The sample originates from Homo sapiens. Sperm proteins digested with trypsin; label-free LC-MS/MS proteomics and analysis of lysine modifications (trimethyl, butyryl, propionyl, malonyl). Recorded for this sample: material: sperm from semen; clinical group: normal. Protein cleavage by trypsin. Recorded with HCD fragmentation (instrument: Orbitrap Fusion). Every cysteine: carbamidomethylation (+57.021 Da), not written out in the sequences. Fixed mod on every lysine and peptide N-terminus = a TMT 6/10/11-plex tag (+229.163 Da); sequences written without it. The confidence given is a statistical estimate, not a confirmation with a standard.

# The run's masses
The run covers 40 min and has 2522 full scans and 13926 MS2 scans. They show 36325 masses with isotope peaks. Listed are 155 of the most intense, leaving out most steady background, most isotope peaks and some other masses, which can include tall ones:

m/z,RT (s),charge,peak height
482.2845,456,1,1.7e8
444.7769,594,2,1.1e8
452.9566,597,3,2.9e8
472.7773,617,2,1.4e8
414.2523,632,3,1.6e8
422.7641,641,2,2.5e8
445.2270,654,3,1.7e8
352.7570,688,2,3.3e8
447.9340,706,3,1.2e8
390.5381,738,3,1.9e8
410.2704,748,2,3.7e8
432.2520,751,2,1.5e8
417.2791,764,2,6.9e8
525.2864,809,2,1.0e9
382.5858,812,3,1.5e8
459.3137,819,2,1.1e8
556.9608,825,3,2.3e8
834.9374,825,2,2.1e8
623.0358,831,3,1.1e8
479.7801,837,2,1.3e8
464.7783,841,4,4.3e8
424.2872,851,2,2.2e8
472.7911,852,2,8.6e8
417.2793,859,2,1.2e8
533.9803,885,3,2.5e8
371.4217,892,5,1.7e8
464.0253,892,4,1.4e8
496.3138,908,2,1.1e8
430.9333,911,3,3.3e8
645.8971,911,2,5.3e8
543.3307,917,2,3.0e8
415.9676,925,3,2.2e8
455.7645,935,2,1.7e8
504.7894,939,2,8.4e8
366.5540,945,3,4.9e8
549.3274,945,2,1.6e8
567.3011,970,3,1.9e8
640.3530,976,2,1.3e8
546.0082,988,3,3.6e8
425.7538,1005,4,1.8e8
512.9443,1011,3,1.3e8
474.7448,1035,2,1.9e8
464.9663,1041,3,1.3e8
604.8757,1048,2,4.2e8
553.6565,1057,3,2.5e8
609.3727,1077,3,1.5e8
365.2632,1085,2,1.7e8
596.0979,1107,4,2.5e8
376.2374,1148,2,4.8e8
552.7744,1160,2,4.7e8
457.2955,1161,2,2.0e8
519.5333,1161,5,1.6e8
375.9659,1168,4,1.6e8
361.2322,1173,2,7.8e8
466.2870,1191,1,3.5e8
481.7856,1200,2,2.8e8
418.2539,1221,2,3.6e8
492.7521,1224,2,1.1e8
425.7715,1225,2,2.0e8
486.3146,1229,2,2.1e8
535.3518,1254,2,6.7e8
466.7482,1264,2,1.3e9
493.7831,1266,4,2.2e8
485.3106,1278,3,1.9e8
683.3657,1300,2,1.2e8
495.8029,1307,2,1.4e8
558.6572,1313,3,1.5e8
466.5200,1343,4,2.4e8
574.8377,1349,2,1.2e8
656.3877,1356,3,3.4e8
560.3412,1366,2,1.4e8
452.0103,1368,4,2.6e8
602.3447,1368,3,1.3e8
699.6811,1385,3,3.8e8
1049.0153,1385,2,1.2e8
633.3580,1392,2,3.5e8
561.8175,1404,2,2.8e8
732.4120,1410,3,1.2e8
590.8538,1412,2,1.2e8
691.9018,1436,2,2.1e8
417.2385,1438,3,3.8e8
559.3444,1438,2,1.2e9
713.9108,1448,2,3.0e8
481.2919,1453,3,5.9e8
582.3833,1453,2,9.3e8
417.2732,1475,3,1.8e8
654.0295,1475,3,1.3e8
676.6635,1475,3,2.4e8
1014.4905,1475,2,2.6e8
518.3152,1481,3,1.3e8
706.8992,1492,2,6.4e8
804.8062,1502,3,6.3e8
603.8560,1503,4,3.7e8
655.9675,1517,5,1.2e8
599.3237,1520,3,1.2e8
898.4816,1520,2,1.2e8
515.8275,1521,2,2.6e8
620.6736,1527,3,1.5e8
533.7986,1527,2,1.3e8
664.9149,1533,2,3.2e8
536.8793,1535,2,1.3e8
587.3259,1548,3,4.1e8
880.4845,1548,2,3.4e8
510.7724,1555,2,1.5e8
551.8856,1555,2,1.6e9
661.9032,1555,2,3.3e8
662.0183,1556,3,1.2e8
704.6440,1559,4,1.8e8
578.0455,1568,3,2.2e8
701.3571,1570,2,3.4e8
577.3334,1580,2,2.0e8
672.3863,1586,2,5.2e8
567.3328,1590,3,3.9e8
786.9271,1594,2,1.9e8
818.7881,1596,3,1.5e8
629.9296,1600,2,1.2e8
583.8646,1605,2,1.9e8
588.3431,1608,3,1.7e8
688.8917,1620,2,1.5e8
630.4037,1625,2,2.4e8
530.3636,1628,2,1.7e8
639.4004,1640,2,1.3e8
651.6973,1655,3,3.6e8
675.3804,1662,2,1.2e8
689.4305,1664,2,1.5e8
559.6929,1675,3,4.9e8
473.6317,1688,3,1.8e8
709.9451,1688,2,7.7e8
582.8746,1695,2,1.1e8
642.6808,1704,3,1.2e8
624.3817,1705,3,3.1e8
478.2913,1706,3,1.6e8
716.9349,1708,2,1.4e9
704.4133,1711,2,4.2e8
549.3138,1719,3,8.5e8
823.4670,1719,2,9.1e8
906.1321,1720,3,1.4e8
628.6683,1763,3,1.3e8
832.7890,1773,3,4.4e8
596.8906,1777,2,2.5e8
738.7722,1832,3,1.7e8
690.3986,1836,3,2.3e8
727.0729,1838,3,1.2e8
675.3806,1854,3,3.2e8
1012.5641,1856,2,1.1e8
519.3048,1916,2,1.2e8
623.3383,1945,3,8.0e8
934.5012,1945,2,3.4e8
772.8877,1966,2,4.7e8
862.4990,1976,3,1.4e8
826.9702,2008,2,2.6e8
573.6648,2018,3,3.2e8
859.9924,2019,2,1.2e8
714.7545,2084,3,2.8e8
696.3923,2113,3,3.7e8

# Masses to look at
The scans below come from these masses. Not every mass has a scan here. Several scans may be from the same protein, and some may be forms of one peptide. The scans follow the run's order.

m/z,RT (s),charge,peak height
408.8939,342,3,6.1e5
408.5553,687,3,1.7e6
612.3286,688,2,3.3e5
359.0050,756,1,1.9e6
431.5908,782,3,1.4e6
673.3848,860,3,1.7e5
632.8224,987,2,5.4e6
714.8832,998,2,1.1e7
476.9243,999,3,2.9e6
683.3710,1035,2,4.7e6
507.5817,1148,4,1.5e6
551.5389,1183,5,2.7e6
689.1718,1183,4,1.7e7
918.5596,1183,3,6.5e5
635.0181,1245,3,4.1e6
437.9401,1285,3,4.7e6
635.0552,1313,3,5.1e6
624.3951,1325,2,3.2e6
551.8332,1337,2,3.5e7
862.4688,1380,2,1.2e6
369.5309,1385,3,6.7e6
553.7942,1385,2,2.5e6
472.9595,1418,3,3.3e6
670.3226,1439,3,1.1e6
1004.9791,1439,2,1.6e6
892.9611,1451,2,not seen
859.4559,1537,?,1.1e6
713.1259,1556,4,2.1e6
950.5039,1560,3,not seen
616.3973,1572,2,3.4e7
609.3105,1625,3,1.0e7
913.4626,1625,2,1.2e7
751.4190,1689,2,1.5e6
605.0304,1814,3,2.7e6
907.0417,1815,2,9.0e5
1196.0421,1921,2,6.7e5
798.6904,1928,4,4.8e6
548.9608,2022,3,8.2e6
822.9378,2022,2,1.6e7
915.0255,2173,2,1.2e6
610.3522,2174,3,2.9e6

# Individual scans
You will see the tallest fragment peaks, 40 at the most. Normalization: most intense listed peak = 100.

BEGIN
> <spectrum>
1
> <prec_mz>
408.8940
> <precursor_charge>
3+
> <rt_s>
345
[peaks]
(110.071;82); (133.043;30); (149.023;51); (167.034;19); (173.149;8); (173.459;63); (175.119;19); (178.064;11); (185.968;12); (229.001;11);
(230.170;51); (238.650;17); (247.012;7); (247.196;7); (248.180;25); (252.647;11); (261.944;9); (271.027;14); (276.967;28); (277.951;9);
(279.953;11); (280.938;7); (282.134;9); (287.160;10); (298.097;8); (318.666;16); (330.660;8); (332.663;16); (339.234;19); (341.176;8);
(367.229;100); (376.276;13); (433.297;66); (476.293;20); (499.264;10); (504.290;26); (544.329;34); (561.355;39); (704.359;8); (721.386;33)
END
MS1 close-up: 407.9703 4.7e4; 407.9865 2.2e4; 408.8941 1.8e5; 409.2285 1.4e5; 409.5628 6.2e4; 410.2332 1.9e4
Candidates, best first: none found

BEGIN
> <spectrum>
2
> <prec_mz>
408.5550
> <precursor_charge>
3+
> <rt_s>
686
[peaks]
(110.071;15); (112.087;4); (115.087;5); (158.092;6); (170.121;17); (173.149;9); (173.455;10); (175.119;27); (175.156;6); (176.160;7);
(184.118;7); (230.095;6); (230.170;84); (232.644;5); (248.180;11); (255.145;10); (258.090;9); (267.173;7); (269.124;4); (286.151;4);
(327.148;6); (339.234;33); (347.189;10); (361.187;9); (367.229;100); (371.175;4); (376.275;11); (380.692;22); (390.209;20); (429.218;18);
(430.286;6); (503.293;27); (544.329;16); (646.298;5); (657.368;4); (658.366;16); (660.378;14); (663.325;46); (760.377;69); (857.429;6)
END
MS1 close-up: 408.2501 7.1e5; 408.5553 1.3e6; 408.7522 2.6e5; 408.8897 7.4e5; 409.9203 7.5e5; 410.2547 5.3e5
Candidates, best first:
- HPPCLSQR | 0.99
Labelled peaks: 110.07 (immonium H), 112.09 (immonium R-NH3), 158.09 (y1-NH3), 175.12 (y1), 184.12 (b1^2), 230.10 (internal-PC-CO), 230.17 (cleaved tag), 232.64 (b2^2), 258.09 (internal-PC), 286.15 (y2-NH3), 339.23 (a1), 361.19 (b4^2), 367.23 (b1), 371.18 (internal-PCL), 380.69 (y6^2), 390.21 (y3), 429.22 (y7^2), 503.29 (y4), 646.30 (y5-NH3), 663.33 (y5), 760.38 (y6), 857.43 (y7)

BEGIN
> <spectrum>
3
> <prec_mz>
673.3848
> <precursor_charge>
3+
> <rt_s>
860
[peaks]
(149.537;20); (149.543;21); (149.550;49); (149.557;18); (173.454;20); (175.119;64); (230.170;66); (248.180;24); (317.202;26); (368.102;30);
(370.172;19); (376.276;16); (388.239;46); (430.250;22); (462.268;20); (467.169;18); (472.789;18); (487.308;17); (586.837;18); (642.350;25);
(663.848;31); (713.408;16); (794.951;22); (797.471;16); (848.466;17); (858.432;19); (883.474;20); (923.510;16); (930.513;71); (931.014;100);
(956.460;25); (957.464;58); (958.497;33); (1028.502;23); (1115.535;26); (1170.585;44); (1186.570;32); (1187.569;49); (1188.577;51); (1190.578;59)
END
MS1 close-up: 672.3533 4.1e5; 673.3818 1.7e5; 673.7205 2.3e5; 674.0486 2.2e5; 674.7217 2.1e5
Candidates, best first:
- AEPEKTEGAAEAK | 0.60
Labelled peaks: 230.17 (cleaved tag), 376.28 (y1), 430.25 (b2), 642.35 (b8-NH3^2), 794.95 (y11^2)

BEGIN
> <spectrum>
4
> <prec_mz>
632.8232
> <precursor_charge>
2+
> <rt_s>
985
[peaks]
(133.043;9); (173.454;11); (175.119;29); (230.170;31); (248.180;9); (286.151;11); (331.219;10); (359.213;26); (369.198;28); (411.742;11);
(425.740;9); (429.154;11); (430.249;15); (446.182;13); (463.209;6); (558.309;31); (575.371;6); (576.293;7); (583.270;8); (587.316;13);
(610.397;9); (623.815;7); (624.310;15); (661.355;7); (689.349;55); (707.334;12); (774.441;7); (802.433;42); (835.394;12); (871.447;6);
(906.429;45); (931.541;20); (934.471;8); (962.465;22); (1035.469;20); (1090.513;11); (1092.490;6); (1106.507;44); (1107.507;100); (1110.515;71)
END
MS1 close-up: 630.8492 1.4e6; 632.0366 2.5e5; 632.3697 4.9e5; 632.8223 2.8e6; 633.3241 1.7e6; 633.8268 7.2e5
Candidates, best first:
- EAQMLCQR | 0.99
Labelled peaks: 133.04 (immonium C(cam)), 175.12 (y1), 230.17 (cleaved tag), 286.15 (y2-NH3), 331.22 (a1), 359.21 (b1), 430.25 (b2), 446.18 (y3-NH3), 463.21 (y3), 558.31 (b3), 576.29 (y4), 623.82 (parent-H2O^2), 624.31 (parent-NH3^2), 661.36 (a4), 689.35 (b4), 707.33 (y5), 774.44 (a5), 802.43 (b5), 835.39 (y6), 906.43 (y7), 934.47 (a6), 962.47 (b6), 1090.51 (b7)

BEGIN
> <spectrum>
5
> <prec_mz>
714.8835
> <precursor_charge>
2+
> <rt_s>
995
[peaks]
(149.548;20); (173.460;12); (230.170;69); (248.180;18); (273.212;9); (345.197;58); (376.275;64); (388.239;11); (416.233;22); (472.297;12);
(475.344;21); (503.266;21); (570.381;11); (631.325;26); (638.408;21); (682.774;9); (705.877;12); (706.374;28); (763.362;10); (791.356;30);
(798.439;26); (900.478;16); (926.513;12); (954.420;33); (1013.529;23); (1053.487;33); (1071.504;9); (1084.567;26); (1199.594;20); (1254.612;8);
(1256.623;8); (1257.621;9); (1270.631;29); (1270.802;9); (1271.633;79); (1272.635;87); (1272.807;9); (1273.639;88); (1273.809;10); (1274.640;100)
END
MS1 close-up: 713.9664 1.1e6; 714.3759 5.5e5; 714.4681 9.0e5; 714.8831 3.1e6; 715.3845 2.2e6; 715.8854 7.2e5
Candidates, best first:
- DASQCYVK | 0.99
Labelled peaks: 230.17 (cleaved tag), 345.20 (b1), 376.28 (y1), 388.24 (a2), 416.23 (b2), 475.34 (y2), 503.27 (b3), 631.33 (b4), 638.41 (y3), 705.88 (parent-H2O^2), 706.37 (parent-NH3^2), 763.36 (a5), 791.36 (b5), 798.44 (y4), 954.42 (b6), 1013.53 (y6), 1053.49 (b7), 1084.57 (y7)

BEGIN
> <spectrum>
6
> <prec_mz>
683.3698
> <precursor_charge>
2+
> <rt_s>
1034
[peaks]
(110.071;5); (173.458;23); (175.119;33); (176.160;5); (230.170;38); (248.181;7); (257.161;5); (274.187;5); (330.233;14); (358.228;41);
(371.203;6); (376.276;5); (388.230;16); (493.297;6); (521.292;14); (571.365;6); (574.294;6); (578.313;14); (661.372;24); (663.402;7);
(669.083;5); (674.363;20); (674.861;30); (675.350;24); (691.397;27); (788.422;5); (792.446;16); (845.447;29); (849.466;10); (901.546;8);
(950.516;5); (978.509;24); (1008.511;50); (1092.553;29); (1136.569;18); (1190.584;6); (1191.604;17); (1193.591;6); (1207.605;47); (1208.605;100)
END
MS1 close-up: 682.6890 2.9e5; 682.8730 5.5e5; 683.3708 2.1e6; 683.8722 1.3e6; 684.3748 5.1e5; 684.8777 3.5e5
Candidates, best first:
- QYGITGENVR | 0.99
Labelled peaks: 175.12 (y1), 230.17 (cleaved tag), 257.16 (y2-NH3), 274.19 (y2), 330.23 (a1), 358.23 (b1), 371.20 (y3-NH3), 388.23 (y3), 493.30 (a2), 521.29 (b2), 574.29 (y5), 578.31 (b3), 663.40 (a4), 674.36 (parent-H2O^2), 674.86 (parent-NH3^2), 691.40 (b4), 788.42 (y7), 792.45 (b5), 845.45 (y8), 849.47 (b6), 950.52 (a7), 978.51 (b7), 1008.51 (y9), 1092.55 (b8)

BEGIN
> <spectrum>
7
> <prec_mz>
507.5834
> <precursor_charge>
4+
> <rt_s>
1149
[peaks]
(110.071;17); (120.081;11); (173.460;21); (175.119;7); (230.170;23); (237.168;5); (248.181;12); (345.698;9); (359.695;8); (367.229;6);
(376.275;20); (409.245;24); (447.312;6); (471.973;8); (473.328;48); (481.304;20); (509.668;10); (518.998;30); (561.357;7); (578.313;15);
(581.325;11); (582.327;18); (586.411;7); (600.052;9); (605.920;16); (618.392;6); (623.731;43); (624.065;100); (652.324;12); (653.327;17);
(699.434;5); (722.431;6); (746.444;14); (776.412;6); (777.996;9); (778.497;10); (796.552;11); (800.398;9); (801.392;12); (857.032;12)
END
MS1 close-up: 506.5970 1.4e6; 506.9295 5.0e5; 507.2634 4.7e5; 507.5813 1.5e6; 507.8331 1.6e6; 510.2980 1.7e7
Candidates, best first:
- DKDGKPLLPK | 0.99
Labelled peaks: 230.17 (cleaved tag), 237.17 (y2^2), 376.28 (y1), 409.25 (b3^2), 473.33 (y2), 481.30 (b7^3), 519.00 (b8^3), 586.41 (y3), 605.92 (y7^2), 778.00 (b8^2), 778.50 (b8^2 isotope), 796.55 (y5)

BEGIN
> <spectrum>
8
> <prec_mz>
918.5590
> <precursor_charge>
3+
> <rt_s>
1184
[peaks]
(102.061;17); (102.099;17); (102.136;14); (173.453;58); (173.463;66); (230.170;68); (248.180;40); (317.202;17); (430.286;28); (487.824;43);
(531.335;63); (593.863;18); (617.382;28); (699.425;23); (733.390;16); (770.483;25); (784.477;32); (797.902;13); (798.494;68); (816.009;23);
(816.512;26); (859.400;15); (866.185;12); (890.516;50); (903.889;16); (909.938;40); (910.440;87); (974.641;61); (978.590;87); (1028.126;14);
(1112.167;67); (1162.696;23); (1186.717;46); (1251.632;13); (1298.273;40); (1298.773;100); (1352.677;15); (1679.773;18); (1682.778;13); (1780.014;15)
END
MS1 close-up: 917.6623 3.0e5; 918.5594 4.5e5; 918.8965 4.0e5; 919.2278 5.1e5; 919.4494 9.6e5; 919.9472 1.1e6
Candidates, best first:
- SLTPAVPVESKPDKPSGK | 0.99
Labelled peaks: 230.17 (cleaved tag), 317.20 (b1), 430.29 (b2), 487.82 (y5^2), 531.34 (b3), 593.86 (y7^2), 617.38 (y4), 699.43 (b5), 784.48 (b11^2), 798.49 (b6), 816.01 (y9^2), 816.51 (y9^2 isotope), 890.52 (b13^2), 974.64 (y5), 978.59 (y12^2), 1028.13 (y13^2), 1112.17 (y15^2), 1162.70 (y16^2), 1186.72 (y7), 1780.01 (b13)

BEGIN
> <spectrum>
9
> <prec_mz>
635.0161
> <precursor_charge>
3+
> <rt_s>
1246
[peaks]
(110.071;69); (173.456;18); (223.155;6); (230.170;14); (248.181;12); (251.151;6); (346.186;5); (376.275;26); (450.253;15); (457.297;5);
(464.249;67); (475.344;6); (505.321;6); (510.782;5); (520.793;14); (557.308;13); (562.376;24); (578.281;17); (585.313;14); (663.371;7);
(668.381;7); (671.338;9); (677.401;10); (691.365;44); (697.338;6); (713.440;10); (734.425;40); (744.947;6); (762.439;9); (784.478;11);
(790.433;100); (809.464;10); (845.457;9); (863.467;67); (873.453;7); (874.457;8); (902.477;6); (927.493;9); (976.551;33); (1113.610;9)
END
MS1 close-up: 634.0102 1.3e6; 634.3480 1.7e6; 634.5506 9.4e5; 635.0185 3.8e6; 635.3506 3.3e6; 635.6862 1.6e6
Candidates, best first:
- STCLVHIEGDSVK | 0.99
Labelled peaks: 110.07 (immonium H), 223.16 (internal-HI-CO), 230.17 (cleaved tag), 251.15 (internal-HI), 376.28 (y1), 464.25 (b6^2), 475.34 (y2), 520.79 (b7^2), 557.31 (y8^2), 562.38 (y3), 578.28 (b3), 585.31 (b8^2), 663.37 (a4), 671.34 (b10^2), 677.40 (y4), 691.37 (b4), 734.43 (y5), 762.44 (a5), 790.43 (b5), 845.46 (y6-H2O), 863.47 (y6), 927.49 (b6), 976.55 (y7), 1113.61 (y8)

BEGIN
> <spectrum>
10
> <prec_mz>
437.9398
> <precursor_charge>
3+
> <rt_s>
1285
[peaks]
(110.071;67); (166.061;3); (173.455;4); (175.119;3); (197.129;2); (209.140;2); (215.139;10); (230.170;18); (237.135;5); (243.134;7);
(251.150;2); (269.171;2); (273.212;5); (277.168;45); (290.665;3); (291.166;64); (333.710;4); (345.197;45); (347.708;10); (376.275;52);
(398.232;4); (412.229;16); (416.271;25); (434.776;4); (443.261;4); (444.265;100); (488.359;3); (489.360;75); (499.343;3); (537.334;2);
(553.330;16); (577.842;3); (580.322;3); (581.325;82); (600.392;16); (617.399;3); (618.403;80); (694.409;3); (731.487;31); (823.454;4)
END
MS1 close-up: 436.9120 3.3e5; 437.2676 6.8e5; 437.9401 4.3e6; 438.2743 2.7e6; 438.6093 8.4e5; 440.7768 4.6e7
Candidates, best first:
- DVHLELK | 0.99
Labelled peaks: 110.07 (immonium H), 209.14 (internal-VH-CO), 215.14 (internal-LE-CO), 230.17 (cleaved tag), 237.14 (internal-VH), 243.13 (internal-LE), 251.15 (internal-HL), 291.17 (b3^2), 345.20 (b1), 347.71 (b4^2), 376.28 (y1), 412.23 (b5^2), 416.27 (a2), 434.78 (y5^2), 444.27 (b2), 489.36 (y2), 553.33 (a3), 581.33 (b3), 600.39 (y3-H2O), 618.40 (y3), 694.41 (b4), 731.49 (y4), 823.45 (b5)

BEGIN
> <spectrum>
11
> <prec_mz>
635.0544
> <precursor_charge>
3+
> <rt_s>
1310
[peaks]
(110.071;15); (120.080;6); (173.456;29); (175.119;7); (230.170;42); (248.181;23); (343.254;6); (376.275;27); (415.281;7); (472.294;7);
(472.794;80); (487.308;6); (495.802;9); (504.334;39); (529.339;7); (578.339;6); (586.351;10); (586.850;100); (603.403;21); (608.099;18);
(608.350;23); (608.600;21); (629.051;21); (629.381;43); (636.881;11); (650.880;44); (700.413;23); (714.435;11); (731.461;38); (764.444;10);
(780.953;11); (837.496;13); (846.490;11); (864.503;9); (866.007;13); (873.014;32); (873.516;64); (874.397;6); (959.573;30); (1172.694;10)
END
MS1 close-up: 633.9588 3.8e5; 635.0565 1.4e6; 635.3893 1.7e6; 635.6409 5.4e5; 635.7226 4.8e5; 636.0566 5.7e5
Candidates, best first:
- IKEDLDQVQK | 0.98
Labelled peaks: 230.17 (cleaved tag), 343.25 (b1), 376.28 (y1), 415.28 (b3^2), 472.79 (b4^2), 487.31 (y2-NH3), 504.33 (y2), 529.34 (b5^2), 578.34 (b6-NH3^2), 586.85 (b6^2), 603.40 (y3), 629.05 (parent-H2O^3), 629.38 (parent-NH3^3), 650.88 (b7^2), 700.41 (b8^2), 714.44 (y4-NH3), 731.46 (y4), 764.44 (b9^2), 780.95 (y9^2), 846.49 (y5), 959.57 (y6), 1172.69 (b6)

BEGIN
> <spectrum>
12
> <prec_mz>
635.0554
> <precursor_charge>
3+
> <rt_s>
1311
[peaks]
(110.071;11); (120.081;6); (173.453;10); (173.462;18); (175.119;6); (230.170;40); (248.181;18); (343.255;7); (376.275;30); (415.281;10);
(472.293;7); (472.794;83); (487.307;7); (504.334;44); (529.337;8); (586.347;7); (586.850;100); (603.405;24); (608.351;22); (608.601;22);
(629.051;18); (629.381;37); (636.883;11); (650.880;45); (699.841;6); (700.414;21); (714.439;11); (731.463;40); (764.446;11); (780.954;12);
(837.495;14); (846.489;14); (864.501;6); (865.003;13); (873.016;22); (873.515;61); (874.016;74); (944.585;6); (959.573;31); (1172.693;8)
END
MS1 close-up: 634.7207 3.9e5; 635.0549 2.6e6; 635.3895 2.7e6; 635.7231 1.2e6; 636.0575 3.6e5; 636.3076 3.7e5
The same precursor as scan 11 and at about the same time. Shared peaks include that scan's b9^2, y1, y2, y3, y4, y5, y6 and y9^2.
Candidates, best first:
- IKEDLDQVQK | 0.99
Labelled peaks: 230.17 (cleaved tag), 343.26 (b1), 376.28 (y1), 415.28 (b3^2), 472.79 (b4^2), 487.31 (y2-NH3), 504.33 (y2), 529.34 (b5^2), 586.85 (b6^2), 603.41 (y3), 629.05 (parent-H2O^3), 629.38 (parent-NH3^3), 650.88 (b7^2), 700.41 (b8^2), 714.44 (y4-NH3), 731.46 (y4), 764.45 (b9^2), 780.95 (y9^2), 846.49 (y5), 944.59 (b4), 959.57 (y6), 1172.69 (b6)

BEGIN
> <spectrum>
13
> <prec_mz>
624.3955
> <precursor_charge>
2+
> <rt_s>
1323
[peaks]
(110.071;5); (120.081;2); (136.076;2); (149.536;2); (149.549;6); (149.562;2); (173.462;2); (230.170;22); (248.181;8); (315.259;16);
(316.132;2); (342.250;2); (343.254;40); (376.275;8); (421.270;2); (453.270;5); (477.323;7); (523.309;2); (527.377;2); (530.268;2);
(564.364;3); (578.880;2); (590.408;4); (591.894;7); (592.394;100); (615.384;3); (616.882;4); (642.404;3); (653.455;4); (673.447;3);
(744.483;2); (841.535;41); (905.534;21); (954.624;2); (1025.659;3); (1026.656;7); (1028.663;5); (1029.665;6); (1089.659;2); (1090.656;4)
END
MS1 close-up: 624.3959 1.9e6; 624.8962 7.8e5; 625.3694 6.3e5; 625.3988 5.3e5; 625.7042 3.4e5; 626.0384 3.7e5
Candidates, best first:
- LPAM[Oxidation]ITK | 0.99
Labelled peaks: 230.17 (cleaved tag), 315.26 (a1), 316.13 (internal-PAM[Oxidation]), 343.25 (b1), 376.28 (y1), 421.27 (y6-CH4SO^2), 453.27 (y6^2), 477.32 (y2), 530.27 (internal-PAM[Oxidation]IT), 590.41 (y3), 592.39 (parent-CH4SO^2), 615.38 (parent-H2O^2), 673.45 (y4-CH4SO), 744.48 (y5-CH4SO), 841.54 (y6-CH4SO), 905.53 (y6)

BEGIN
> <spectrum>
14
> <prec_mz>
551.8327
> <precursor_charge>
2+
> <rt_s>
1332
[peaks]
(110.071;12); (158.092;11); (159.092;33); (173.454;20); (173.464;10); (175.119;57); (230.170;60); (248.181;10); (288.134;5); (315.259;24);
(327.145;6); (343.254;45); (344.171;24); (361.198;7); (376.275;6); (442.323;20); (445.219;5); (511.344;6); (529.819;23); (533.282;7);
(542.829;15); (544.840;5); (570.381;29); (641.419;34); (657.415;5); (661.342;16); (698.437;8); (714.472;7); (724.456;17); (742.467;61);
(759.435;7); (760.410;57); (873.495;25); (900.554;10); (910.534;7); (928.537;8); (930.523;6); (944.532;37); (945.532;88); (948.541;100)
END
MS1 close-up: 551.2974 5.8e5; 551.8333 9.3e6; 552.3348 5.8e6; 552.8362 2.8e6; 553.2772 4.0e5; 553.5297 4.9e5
Candidates, best first:
- IVQATWR | 0.99
Labelled peaks: 158.09 (y1-NH3), 159.09 (immonium W), 175.12 (y1), 230.17 (cleaved tag), 288.13 (internal-TW), 315.26 (a1), 343.25 (b1), 344.17 (y2-NH3), 361.20 (y2), 442.32 (b2), 445.22 (y3-NH3), 533.28 (y4), 542.83 (parent-H2O^2), 570.38 (b3), 641.42 (b4), 661.34 (y5), 714.47 (a5), 724.46 (b5-H2O), 742.47 (b5), 760.41 (y6), 900.55 (a6), 910.53 (b6-H2O), 928.54 (b6)

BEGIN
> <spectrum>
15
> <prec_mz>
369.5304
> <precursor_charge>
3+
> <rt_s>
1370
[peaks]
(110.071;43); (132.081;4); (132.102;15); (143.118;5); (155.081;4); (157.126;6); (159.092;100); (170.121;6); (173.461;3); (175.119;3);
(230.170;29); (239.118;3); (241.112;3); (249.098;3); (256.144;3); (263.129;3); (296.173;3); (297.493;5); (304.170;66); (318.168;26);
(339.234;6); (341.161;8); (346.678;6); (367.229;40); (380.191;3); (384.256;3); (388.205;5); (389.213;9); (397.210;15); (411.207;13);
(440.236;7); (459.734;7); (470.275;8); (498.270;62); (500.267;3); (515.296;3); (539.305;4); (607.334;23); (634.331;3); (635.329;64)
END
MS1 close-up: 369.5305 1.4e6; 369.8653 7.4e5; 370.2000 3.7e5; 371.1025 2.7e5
Candidates, best first:
- HMHWPGI | 0.99
Labelled peaks: 110.07 (immonium H), 132.10 (y1), 155.08 (internal-PG), 159.09 (immonium W), 230.17 (cleaved tag), 318.17 (b3^2), 339.23 (a1), 341.16 (internal-WPG), 367.23 (b1), 411.21 (b4^2), 459.73 (b5^2), 470.28 (a2), 498.27 (b2), 607.33 (a3), 635.33 (b3)

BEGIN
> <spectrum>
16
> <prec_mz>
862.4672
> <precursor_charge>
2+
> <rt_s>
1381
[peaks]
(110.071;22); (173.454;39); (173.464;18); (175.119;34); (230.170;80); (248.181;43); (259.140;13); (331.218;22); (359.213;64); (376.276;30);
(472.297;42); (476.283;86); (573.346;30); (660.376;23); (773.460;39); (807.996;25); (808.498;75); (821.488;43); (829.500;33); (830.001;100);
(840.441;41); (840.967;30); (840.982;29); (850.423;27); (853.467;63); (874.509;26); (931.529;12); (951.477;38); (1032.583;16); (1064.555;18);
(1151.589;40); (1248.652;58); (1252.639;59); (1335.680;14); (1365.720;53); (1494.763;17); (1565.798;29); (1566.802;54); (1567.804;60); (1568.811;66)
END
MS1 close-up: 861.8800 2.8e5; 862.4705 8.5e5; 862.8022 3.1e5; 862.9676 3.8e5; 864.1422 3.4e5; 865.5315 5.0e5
Candidates, best first:
- EITSLTGTTN[Deamidated]SITR | 0.99
Labelled peaks: 175.12 (y1), 230.17 (cleaved tag), 259.14 (y2-NH3), 331.22 (a1), 359.21 (b1), 472.30 (b2), 476.28 (y4), 573.35 (b3), 660.38 (b4), 773.46 (b5), 850.42 (y8), 853.47 (parent-H2O^2), 874.51 (b6), 931.53 (b7), 951.48 (y9), 1032.58 (b8), 1064.56 (y10), 1151.59 (y11), 1248.65 (b10), 1252.64 (y12), 1335.68 (b11), 1365.72 (y13)

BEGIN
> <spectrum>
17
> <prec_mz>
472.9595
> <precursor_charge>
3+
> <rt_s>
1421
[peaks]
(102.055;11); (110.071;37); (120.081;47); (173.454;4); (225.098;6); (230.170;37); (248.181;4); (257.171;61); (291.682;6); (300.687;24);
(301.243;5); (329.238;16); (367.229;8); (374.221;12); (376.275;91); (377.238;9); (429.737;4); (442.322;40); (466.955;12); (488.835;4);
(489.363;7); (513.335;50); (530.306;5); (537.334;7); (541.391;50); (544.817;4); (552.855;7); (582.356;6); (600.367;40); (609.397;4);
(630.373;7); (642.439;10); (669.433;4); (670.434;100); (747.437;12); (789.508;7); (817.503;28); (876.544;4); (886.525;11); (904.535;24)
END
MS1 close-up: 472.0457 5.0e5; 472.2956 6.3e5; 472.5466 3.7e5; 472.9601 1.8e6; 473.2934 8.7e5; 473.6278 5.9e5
Candidates, best first:
- VLVEFSHK | 0.99
Labelled peaks: 102.06 (immonium E), 110.07 (immonium H), 120.08 (immonium F), 225.10 (internal-SH), 230.17 (cleaved tag), 257.17 (y2^2), 291.68 (y3-H2O^2), 300.69 (y3^2), 301.24 (a1), 329.24 (b1), 374.22 (y4^2), 376.28 (y1), 429.74 (y5-H2O^2), 442.32 (b2), 466.96 (parent-H2O^3), 513.34 (y2), 541.39 (b3), 544.82 (y7^2), 582.36 (y3-H2O), 600.37 (y3), 642.44 (a4), 670.43 (b4), 747.44 (y4), 789.51 (a5), 817.50 (b5), 876.54 (a6), 886.53 (b6-H2O), 904.54 (b6)

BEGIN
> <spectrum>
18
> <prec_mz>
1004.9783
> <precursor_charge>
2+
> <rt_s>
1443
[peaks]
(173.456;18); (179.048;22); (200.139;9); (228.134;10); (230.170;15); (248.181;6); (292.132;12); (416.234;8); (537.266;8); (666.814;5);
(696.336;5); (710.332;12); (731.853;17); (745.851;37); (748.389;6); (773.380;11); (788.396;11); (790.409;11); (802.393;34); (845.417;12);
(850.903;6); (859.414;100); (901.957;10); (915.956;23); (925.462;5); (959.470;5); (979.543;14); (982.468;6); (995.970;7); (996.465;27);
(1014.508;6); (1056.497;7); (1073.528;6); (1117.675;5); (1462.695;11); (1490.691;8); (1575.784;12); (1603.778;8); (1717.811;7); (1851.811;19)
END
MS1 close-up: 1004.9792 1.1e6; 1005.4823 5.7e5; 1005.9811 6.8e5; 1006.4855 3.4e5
Candidates, best first:
- GEMSRPGEVCSALNLC | 0.99
Labelled peaks: 179.05 (y1), 200.14 (internal-LN-CO), 228.13 (internal-LN), 230.17 (cleaved tag), 292.13 (y2), 416.23 (b2), 537.27 (b8^2), 666.81 (b10^2), 710.33 (b11^2), 745.85 (b12^2), 773.38 (b5-NH3), 790.41 (b5), 802.39 (b13^2), 850.90 (b14-NH3^2), 859.41 (b14^2), 915.96 (b15^2), 995.97 (parent-H2O^2), 996.47 (parent-NH3^2), 1056.50 (b8-NH3), 1073.53 (b8), 1462.70 (a12), 1490.69 (b12), 1575.78 (a13), 1603.78 (b13), 1717.81 (b14)

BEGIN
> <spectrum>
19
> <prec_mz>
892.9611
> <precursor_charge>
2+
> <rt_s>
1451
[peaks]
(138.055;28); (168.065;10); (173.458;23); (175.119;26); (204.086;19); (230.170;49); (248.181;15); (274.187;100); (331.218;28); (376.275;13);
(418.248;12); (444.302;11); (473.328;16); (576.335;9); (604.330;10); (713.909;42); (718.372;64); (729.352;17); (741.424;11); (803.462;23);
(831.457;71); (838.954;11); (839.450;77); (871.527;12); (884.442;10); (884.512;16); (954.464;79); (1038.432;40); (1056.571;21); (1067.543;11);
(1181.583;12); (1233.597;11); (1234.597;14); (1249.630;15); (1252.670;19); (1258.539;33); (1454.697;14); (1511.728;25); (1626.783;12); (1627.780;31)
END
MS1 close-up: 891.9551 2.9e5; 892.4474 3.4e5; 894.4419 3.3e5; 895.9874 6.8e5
Candidates, best first:
- TSWNIPQPGEGDVR | 0.99
Labelled peaks: 175.12 (y1), 230.17 (cleaved tag), 274.19 (y2), 331.22 (b1), 418.25 (b2), 576.34 (a3), 604.33 (b3), 718.37 (b4), 729.35 (y7), 803.46 (a5), 831.46 (b5), 884.44 (parent-NH3^2), 954.46 (y9), 1056.57 (b7), 1067.54 (y10), 1181.58 (y11), 1454.70 (y13), 1511.73 (b12)

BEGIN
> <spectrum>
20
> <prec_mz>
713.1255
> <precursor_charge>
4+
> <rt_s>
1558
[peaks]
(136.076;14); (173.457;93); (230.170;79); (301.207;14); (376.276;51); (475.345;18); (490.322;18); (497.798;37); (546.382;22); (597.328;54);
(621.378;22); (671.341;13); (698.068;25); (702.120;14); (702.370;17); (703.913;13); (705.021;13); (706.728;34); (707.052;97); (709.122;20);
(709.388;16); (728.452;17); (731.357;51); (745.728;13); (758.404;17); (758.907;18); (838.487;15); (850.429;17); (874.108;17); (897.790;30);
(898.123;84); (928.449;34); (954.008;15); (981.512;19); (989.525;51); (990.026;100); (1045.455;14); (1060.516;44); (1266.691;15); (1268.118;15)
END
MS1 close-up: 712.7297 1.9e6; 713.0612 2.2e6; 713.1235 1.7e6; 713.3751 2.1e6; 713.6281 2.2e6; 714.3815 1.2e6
Candidates, best first:
- AWEDTLDKYCDREYAVK | 0.99
Labelled peaks: 136.08 (immonium Y), 230.17 (cleaved tag), 301.21 (b1), 376.28 (y1), 475.35 (y2), 497.80 (y6^2), 546.38 (y3), 597.33 (y10^3), 671.34 (b12^3), 707.05 (y13^3), 709.39 (b8^2), 731.36 (b4), 838.49 (y5), 850.43 (y16^3), 928.45 (b11^2), 1060.52 (b7)

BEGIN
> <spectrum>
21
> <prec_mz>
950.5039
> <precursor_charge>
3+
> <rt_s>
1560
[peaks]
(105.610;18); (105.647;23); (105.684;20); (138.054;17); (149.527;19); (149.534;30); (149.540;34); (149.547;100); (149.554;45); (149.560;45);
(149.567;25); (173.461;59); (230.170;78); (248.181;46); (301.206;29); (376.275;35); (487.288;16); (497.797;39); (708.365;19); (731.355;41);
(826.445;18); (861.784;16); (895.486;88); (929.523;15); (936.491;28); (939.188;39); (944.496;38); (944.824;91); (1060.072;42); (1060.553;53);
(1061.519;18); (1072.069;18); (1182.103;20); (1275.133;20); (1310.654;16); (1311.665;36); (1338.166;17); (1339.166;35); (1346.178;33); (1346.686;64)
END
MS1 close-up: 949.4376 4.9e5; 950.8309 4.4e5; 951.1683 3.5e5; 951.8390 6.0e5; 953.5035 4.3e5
The same neutral mass as scan 20, at another charge and at about the same time. The peaks in common include scan 20's b1, b4, y1 and y6^2.
Candidates, best first:
- AWEDTLDKYCDREYAVK | 0.90
Labelled peaks: 230.17 (cleaved tag), 301.21 (b1), 376.28 (y1), 487.29 (b2), 497.80 (y6^2), 731.36 (b4), 895.49 (y10^2), 944.50 (parent-H2O^3), 944.82 (parent-NH3^3), 1060.07 (y13^2), 1182.10 (y15^2), 1275.13 (y16^2)

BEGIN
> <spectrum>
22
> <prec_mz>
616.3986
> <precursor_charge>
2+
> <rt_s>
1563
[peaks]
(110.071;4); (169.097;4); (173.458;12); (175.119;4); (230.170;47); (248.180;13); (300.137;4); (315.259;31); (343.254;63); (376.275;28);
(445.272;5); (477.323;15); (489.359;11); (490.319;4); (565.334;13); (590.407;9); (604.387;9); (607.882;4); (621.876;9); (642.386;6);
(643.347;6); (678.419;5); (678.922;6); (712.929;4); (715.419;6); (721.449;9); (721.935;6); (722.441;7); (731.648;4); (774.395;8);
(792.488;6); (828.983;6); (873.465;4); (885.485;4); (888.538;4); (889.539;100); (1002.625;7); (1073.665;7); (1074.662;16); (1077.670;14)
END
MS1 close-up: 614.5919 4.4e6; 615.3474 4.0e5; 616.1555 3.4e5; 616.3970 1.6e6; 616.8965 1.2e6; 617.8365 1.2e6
Relative to scan 13, the neutral mass is about 15.99 Da lighter. The peaks in common include that scan's b1, y1, y2 and y3. Shifted by that mass, divided by the ion's charge: that scan's y6 to 889.54, y6^2 to 445.27.
Candidates, best first:
- LPAMITK | 0.99
Labelled peaks: 169.10 (internal-PA), 230.17 (cleaved tag), 300.14 (internal-PAM), 315.26 (a1), 343.25 (b1), 376.28 (y1), 445.27 (y6^2), 477.32 (y2), 590.41 (y3), 607.88 (parent-NH3^2), 642.39 (b4), 721.45 (y4), 792.49 (y5), 889.54 (y6)

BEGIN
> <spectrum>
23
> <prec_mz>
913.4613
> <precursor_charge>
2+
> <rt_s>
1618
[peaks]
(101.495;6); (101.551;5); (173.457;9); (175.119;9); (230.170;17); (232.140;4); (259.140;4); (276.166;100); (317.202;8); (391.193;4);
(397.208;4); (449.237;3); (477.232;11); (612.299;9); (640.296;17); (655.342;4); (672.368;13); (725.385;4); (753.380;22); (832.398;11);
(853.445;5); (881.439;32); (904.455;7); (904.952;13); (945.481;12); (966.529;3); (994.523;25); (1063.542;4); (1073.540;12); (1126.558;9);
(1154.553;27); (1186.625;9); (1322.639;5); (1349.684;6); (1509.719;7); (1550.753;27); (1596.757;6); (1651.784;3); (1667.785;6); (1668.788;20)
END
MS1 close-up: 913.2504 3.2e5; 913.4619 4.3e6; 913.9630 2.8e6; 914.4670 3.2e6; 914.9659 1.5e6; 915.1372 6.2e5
Candidates, best first:
- SCYLQLCPALDTR | 0.99
Labelled peaks: 175.12 (y1), 230.17 (cleaved tag), 259.14 (y2-NH3), 276.17 (y2), 317.20 (b1), 391.19 (y3), 397.21 (internal-PALD), 449.24 (a2), 477.23 (b2), 612.30 (a3), 640.30 (b3), 655.34 (y6-NH3), 672.37 (y6), 725.39 (a4), 753.38 (b4), 832.40 (y7), 853.45 (a5), 881.44 (b5), 904.46 (parent-H2O^2), 904.95 (parent-NH3^2), 945.48 (y8), 966.53 (a6), 994.52 (b6), 1073.54 (y9), 1126.56 (a7), 1154.55 (b7), 1186.63 (y10), 1322.64 (b9), 1349.68 (y11), 1509.72 (y12), 1550.75 (b11)

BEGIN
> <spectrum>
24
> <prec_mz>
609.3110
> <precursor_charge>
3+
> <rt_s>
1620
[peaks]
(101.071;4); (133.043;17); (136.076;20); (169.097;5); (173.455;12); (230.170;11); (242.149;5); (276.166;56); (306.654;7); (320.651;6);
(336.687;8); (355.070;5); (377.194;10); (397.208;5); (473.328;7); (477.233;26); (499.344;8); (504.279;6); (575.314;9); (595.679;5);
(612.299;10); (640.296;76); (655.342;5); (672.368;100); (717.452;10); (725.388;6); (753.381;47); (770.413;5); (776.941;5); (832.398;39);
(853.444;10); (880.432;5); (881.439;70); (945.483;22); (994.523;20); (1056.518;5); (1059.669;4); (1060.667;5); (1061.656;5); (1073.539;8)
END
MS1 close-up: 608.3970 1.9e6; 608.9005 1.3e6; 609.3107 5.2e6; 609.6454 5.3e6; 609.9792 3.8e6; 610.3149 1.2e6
Same neutral mass as scan 23, at another charge and at about the same time. Shared peaks include that scan's b4, b5, b6, y2, y6, y7, y8 and y9.
Candidates, best first:
- SCYLQLCPALDTR | 0.99
Labelled peaks: 101.07 (immonium Q), 133.04 (immonium C(cam)), 136.08 (immonium Y), 169.10 (internal-PA), 230.17 (cleaved tag), 242.15 (internal-LQ), 276.17 (y2), 336.69 (y6^2), 397.21 (internal-PALD), 477.23 (b2), 504.28 (y4), 575.31 (y5), 612.30 (a3), 640.30 (b3), 655.34 (y6-NH3), 672.37 (y6), 725.39 (a4), 753.38 (b4), 832.40 (y7), 853.44 (a5), 881.44 (b5), 945.48 (y8), 994.52 (b6), 1056.52 (y9-NH3), 1073.54 (y9)

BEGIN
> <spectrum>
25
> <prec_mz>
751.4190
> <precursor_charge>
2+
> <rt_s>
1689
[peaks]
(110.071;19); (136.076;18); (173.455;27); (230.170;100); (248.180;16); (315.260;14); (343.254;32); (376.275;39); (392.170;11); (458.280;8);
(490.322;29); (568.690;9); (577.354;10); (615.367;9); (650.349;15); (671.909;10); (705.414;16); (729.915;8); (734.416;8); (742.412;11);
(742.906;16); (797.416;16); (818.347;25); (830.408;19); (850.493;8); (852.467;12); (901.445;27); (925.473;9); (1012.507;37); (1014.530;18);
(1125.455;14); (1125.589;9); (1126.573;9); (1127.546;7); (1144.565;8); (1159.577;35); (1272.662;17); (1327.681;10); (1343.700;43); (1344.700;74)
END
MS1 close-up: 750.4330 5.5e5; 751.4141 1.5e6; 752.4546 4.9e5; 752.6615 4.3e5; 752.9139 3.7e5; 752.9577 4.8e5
Candidates, best first:
- LFSQFCNK | 0.99
Labelled peaks: 230.17 (cleaved tag), 315.26 (a1), 343.25 (b1), 376.28 (y1), 490.32 (b2), 577.35 (b3), 650.35 (y3), 705.41 (b4), 742.41 (parent-H2O^2), 742.91 (parent-NH3^2), 797.42 (y4), 925.47 (y5), 1012.51 (b6), 1159.58 (y7)

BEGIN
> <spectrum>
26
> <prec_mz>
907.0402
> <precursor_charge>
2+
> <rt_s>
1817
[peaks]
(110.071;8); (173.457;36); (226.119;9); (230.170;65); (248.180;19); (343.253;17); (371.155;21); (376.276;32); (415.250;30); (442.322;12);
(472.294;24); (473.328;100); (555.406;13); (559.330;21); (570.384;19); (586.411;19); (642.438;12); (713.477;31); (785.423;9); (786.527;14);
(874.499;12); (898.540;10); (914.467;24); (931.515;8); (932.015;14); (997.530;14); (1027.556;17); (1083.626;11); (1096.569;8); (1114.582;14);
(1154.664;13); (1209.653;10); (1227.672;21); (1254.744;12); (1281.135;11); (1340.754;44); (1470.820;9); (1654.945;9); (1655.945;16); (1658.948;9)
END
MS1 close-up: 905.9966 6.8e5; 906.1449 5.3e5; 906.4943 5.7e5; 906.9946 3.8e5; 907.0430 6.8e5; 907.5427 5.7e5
Candidates, best first:
- IESPEEISLLPK | 0.99
Labelled peaks: 230.17 (cleaved tag), 343.25 (b1), 376.28 (y1), 472.29 (b2), 473.33 (y2), 559.33 (b3), 586.41 (y3), 785.42 (b5), 786.53 (y5), 914.47 (b6), 1027.56 (b7), 1096.57 (b8-H2O), 1114.58 (b8), 1209.65 (b9-H2O), 1227.67 (b9), 1254.74 (y9), 1340.75 (b10), 1470.82 (y11)
Looks chimeric with: VIISAPSADAPMFVMGVNHEKYDNSLK/4 at m/z 905.99, with 442.32 (b2), 555.41 (b3), 642.44 (b4), 713.48 (b5), 1083.63 (b9), 1154.66 (b10)

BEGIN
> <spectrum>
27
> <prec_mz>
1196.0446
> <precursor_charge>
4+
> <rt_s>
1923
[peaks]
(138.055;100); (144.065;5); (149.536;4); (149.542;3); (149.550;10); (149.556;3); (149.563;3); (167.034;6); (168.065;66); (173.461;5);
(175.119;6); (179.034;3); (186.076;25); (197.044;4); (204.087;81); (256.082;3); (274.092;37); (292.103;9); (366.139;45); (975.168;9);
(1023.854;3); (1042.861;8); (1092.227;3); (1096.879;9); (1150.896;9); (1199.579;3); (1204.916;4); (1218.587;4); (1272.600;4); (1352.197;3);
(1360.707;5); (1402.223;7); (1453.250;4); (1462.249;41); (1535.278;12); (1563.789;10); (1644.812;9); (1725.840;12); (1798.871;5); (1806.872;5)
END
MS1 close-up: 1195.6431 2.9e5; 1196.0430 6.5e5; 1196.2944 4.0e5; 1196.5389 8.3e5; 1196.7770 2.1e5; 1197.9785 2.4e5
Candidates, best first: not identified

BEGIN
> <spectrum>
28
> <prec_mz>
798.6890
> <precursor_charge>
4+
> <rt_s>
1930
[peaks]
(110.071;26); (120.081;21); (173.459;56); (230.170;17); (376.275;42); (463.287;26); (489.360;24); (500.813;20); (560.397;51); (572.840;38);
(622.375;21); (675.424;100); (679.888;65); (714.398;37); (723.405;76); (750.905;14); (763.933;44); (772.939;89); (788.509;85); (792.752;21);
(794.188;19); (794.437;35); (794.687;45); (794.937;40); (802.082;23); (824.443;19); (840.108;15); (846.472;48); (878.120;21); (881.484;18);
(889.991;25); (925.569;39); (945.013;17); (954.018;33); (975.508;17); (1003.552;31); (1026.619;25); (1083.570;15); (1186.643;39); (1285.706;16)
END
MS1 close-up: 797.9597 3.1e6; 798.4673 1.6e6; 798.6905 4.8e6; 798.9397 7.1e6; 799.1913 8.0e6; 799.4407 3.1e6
Candidates, best first:
- KVNAEGSVDSVFSQVCTHLDALK | 0.99
Labelled peaks: 110.07 (immonium H), 120.08 (immonium F), 230.17 (cleaved tag), 376.28 (y1), 463.29 (y6^2), 489.36 (y2), 500.81 (b5^2), 560.40 (y3), 572.84 (b7^2), 622.38 (b8^2), 675.42 (y4), 679.89 (b9^2), 714.40 (b10-H2O^2), 723.41 (b10^2), 750.91 (y11^2), 763.93 (b11-H2O^2), 772.94 (b11^2), 788.51 (y5), 794.19 (parent-H2O^4), 794.44 (parent-NH3^4), 794.69 (parent-NH3^4 isotope), 794.94 (parent-NH3^4 2nd isotope), 802.08 (b18^3), 824.44 (y12^2), 846.47 (b12^2), 878.12 (b20^3), 889.99 (b13^2), 925.57 (y6), 945.01 (b14-H2O^2), 954.02 (b14^2), 1003.55 (b15^2), 1026.62 (y7), 1083.57 (b16^2), 1186.64 (y8), 1285.71 (y9)

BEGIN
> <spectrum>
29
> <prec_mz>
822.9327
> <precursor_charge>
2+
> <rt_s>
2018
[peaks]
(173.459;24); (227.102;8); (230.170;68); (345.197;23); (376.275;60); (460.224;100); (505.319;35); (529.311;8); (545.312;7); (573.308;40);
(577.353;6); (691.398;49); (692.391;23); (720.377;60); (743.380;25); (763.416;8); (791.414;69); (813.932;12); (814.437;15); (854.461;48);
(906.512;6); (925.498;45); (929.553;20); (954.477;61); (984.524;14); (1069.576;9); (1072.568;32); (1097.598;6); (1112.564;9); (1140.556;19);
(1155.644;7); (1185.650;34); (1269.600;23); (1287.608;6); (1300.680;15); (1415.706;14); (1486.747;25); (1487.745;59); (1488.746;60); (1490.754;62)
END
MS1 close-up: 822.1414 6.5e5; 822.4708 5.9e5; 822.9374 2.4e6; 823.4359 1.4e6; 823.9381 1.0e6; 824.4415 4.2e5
Candidates, best first:
- DDLFAYWEK | 0.90
Labelled peaks: 230.17 (cleaved tag), 345.20 (b1), 376.28 (y1), 460.22 (b2), 505.32 (y2), 545.31 (a3), 573.31 (b3), 691.40 (y3), 720.38 (b4), 763.42 (a5), 791.41 (b5), 813.93 (parent-H2O^2), 814.44 (parent-H2O^2 isotope), 854.46 (y4), 925.50 (y5), 954.48 (b6), 1072.57 (y6), 1112.56 (a7), 1140.56 (b7), 1185.65 (y7), 1269.60 (b8), 1300.68 (y8)

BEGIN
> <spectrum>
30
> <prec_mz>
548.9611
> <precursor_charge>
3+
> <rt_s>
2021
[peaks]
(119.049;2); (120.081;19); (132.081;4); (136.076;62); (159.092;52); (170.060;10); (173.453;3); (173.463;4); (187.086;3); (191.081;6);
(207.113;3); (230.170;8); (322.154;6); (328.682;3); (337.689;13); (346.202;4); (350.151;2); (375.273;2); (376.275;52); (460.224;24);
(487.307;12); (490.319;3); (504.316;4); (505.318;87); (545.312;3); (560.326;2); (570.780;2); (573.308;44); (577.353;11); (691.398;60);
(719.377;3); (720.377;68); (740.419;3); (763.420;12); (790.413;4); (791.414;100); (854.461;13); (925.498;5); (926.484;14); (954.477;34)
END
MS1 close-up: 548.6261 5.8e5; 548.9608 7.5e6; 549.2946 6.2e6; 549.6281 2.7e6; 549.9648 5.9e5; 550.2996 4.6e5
Same neutral mass as scan 29, at another charge and at about the same time. Shared peaks include scan 29's b4, b5, b6, y1, y2, y3, y4 and y5.
Candidates, best first:
- DDLFAYWEK | 0.99
Labelled peaks: 120.08 (immonium F), 136.08 (immonium Y), 159.09 (immonium W), 230.17 (cleaved tag), 322.15 (internal-YW-CO), 337.69 (y3-NH3^2), 346.20 (y3^2), 350.15 (internal-YW), 376.28 (y1), 460.22 (b2), 487.31 (y2-H2O), 505.32 (y2), 545.31 (a3), 573.31 (b3), 691.40 (y3), 720.38 (b4), 763.42 (a5), 791.41 (b5), 854.46 (y4), 925.50 (y5), 926.48 (a6), 954.48 (b6)

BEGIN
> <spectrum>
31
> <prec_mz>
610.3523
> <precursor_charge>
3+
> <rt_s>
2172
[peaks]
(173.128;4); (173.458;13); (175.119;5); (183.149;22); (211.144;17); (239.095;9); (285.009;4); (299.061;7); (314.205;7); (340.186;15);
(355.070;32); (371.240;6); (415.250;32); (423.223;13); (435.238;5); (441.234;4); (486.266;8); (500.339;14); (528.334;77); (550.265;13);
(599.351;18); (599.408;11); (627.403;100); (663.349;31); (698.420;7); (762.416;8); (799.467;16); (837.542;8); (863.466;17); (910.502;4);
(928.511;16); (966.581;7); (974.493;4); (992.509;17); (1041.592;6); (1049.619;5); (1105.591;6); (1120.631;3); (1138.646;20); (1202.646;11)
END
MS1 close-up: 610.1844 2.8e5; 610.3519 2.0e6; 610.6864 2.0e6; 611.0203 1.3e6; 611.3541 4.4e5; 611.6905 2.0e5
Candidates, best first:
- GQLVPLETVLDM[Oxidation]LR | 0.99
Labelled peaks: 175.12 (y1), 183.15 (internal-PL-CO), 211.14 (internal-PL), 314.21 (internal-TVL), 340.19 (internal-PLE), 371.24 (y3-CH4SO), 415.25 (b2), 435.24 (y3), 441.23 (internal-PLET), 486.27 (y4-CH4SO), 500.34 (a3), 528.33 (b3), 550.27 (y4), 599.35 (y5-CH4SO), 599.41 (a4), 627.40 (b4), 663.35 (y5), 698.42 (y6-CH4SO), 762.42 (y6), 799.47 (y7-CH4SO), 837.54 (b6), 863.47 (y7), 928.51 (y8-CH4SO), 966.58 (b7), 974.49 (y8-H2O), 992.51 (y8), 1041.59 (y9-CH4SO), 1049.62 (b8-H2O), 1105.59 (y9), 1138.65 (y10-CH4SO), 1202.65 (y10)

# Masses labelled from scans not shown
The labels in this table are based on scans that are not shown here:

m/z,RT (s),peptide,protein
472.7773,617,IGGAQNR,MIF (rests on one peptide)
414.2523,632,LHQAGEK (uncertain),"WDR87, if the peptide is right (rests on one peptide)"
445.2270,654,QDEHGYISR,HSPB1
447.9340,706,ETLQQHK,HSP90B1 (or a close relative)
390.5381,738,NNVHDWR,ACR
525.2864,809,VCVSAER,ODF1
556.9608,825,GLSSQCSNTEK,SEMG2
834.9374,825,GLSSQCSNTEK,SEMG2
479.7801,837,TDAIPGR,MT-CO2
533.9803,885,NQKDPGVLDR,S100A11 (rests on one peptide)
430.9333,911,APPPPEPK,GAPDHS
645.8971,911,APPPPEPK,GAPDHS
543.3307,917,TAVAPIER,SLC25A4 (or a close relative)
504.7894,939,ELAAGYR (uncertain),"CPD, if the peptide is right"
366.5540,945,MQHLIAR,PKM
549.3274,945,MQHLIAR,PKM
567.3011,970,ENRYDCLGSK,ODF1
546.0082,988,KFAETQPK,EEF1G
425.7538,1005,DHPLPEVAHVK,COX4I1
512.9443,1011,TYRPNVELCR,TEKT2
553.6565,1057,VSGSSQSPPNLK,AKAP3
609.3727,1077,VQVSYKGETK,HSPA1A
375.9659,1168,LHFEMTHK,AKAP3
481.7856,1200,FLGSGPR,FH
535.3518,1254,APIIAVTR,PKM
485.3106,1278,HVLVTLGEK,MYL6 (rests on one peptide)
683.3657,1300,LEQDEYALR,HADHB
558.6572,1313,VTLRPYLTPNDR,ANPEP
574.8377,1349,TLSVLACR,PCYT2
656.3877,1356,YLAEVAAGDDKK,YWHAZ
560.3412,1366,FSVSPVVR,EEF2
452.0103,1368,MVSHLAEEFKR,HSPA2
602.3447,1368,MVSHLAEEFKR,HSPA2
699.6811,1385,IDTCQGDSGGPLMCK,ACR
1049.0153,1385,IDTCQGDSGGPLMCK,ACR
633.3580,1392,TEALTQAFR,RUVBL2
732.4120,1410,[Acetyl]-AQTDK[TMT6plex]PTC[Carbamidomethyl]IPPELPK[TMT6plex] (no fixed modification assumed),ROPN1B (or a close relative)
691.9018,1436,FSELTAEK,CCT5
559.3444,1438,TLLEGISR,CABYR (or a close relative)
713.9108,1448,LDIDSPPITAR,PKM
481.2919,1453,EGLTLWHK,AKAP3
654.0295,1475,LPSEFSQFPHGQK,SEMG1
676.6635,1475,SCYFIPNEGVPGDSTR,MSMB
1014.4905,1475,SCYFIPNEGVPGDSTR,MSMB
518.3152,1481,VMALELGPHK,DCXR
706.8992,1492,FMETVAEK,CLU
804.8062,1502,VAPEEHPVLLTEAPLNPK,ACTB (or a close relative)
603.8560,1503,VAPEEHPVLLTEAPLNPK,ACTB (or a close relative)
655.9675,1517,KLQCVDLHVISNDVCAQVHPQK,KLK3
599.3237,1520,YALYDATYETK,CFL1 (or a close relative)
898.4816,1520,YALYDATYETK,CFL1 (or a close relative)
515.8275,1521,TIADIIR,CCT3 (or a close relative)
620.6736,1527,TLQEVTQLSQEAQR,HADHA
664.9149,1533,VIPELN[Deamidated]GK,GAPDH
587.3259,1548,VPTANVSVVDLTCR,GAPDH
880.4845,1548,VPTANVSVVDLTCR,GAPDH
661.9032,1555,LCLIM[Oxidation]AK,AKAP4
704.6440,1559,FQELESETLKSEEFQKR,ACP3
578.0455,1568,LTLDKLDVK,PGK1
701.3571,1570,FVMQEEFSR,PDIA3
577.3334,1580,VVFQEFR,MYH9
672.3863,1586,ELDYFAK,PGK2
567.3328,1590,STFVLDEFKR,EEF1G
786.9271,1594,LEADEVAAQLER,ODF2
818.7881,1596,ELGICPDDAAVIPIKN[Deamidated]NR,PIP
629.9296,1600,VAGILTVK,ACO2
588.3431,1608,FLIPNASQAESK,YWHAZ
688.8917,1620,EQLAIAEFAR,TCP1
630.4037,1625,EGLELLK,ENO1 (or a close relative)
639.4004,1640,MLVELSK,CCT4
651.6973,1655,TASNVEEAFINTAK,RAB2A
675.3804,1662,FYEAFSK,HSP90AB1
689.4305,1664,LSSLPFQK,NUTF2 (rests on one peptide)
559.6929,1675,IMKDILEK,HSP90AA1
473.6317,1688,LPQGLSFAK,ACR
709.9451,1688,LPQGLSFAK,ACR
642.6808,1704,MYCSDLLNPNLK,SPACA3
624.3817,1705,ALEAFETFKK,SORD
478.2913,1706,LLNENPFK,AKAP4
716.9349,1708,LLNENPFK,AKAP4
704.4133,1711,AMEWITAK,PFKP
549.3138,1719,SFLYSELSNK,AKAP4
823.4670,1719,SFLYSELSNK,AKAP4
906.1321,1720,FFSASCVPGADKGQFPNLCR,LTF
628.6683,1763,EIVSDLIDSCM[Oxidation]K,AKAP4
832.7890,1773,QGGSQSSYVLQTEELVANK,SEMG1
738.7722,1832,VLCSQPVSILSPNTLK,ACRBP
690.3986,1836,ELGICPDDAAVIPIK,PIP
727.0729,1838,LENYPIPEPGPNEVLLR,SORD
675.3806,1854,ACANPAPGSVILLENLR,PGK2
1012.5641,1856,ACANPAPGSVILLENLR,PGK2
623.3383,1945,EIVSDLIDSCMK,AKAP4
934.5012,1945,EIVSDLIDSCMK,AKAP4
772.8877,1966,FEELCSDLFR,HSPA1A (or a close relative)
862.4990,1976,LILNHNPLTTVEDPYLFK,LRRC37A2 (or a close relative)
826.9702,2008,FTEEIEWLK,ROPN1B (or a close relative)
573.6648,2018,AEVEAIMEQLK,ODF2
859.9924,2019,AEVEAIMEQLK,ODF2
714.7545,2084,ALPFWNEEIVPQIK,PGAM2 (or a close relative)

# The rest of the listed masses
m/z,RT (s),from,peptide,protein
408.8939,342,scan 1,not assigned,-
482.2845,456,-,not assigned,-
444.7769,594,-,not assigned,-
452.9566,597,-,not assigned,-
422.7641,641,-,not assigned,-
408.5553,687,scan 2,HPPCLSQR,IQCN
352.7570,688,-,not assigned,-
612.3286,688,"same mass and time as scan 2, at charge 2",HPPCLSQR,IQCN
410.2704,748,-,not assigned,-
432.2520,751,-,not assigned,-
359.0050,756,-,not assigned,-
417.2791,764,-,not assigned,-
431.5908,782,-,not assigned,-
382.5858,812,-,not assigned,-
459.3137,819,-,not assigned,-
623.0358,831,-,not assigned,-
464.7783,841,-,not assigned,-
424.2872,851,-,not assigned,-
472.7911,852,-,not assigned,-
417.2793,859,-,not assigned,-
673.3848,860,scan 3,AEPEKTEGAAEAK (uncertain),"BASP1, if the peptide is right"
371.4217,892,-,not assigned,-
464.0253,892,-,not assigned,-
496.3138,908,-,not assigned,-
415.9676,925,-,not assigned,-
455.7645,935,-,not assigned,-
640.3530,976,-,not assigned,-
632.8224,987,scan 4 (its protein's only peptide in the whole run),EAQMLCQR,TTC39A (or a close relative) (rests on one peptide)
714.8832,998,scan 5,DASQCYVK,TXNRD2
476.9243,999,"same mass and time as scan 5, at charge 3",DASQCYVK,TXNRD2
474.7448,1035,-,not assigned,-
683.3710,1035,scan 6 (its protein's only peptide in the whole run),QYGITGENVR,CDK5RAP3 (rests on one peptide)
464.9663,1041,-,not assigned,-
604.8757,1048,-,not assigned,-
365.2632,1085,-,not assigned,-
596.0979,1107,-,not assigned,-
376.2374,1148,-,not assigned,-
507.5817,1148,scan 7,DKDGKPLLPK,CAST
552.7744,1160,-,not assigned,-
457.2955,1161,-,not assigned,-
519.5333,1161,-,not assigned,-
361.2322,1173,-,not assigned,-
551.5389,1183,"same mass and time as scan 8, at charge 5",SLTPAVPVESKPDKPSGK,CAST
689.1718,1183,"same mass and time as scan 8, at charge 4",SLTPAVPVESKPDKPSGK,CAST
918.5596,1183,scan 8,SLTPAVPVESKPDKPSGK,CAST
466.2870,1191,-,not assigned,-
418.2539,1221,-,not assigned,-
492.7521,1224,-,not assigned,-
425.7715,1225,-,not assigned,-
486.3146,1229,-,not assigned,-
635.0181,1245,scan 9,STCLVHIEGDSVK,IQCN
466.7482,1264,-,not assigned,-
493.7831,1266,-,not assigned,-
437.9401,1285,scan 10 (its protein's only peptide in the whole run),DVHLELK,PANK2 (or a close relative) (rests on one peptide)
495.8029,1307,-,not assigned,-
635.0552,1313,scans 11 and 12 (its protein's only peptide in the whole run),IKEDLDQVQK,CCDC7 (rests on one peptide)
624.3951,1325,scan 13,LPAM[Oxidation]ITK,IQCN
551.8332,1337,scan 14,IVQATWR,IQCN
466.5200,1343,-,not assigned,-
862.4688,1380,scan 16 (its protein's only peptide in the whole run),EITSLTGTTN[Deamidated]SITR,CABS1 (rests on one peptide)
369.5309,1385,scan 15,HMHWPGI,IQCN
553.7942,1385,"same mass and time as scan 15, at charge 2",HMHWPGI,IQCN
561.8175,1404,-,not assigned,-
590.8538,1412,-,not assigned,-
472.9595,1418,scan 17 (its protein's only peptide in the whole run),VLVEFSHK,COMMD10 (rests on one peptide)
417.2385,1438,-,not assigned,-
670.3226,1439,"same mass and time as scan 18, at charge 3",GEMSRPGEVCSALNLC,PSAP
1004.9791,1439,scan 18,GEMSRPGEVCSALNLC,PSAP
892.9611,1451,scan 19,TSWNIPQPGEGDVR,MTHFS
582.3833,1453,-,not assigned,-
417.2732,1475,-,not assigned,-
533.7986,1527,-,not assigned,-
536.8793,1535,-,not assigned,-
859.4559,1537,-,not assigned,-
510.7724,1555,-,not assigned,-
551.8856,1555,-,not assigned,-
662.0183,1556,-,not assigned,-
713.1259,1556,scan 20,AWEDTLDKYCDREYAVK,ECM1
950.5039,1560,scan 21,AWEDTLDKYCDREYAVK,ECM1
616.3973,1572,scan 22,LPAMITK,IQCN
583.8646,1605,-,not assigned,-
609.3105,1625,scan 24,SCYLQLCPALDTR,GARIN4
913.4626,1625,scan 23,SCYLQLCPALDTR,GARIN4
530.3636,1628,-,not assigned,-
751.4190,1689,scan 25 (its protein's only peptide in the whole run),LFSQFCNK,SMYD5 (rests on one peptide)
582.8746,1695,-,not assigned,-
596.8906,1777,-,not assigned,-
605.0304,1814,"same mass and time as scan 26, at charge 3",IESPEEISLLPK,MTHFS
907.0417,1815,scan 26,IESPEEISLLPK,MTHFS
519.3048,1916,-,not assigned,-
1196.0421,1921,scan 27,not assigned,-
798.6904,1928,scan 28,KVNAEGSVDSVFSQVCTHLDALK,AK1
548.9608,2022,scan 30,DDLFAYWEK,GARIN4
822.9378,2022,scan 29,DDLFAYWEK,GARIN4
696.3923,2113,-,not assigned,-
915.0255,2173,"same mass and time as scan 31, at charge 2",GQLVPLETVLDM[Oxidation]LR,AK1
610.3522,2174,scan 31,GQLVPLETVLDM[Oxidation]LR,AK1

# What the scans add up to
- Scans 2, 9, 13, 14, 15 and 22: 5 peptides of IQ domain-containing protein N (IQCN, Q9H0B3). These scans cover residues 268-280, 497-503, 674-681, 1142-1148 and 1174-1180 of its 1180 residues.
- Scans 7 and 8: 2 peptides of Calpastatin (CAST, P20810). These scans cover residues 133-150 and 488-497 of its 708 residues.
- Scans 19 and 26: 2 peptides of 5-formyltetrahydrofolate cyclo-ligase (MTHFS, P49914). These scans cover residues 95-120 of its 203 residues.
- Scans 23, 24, 29 and 30: 2 peptides of Golgi-associated RAB2 interactor protein 4 (GARIN4, Q8IYT1). These scans cover residues 148-169 of its 594 residues.
- Scans 28 and 31: 2 peptides of Adenylate kinase isoenzyme 1 (AK1, P00568). These scans cover residues 64-77 and 172-194 of its 194 residues.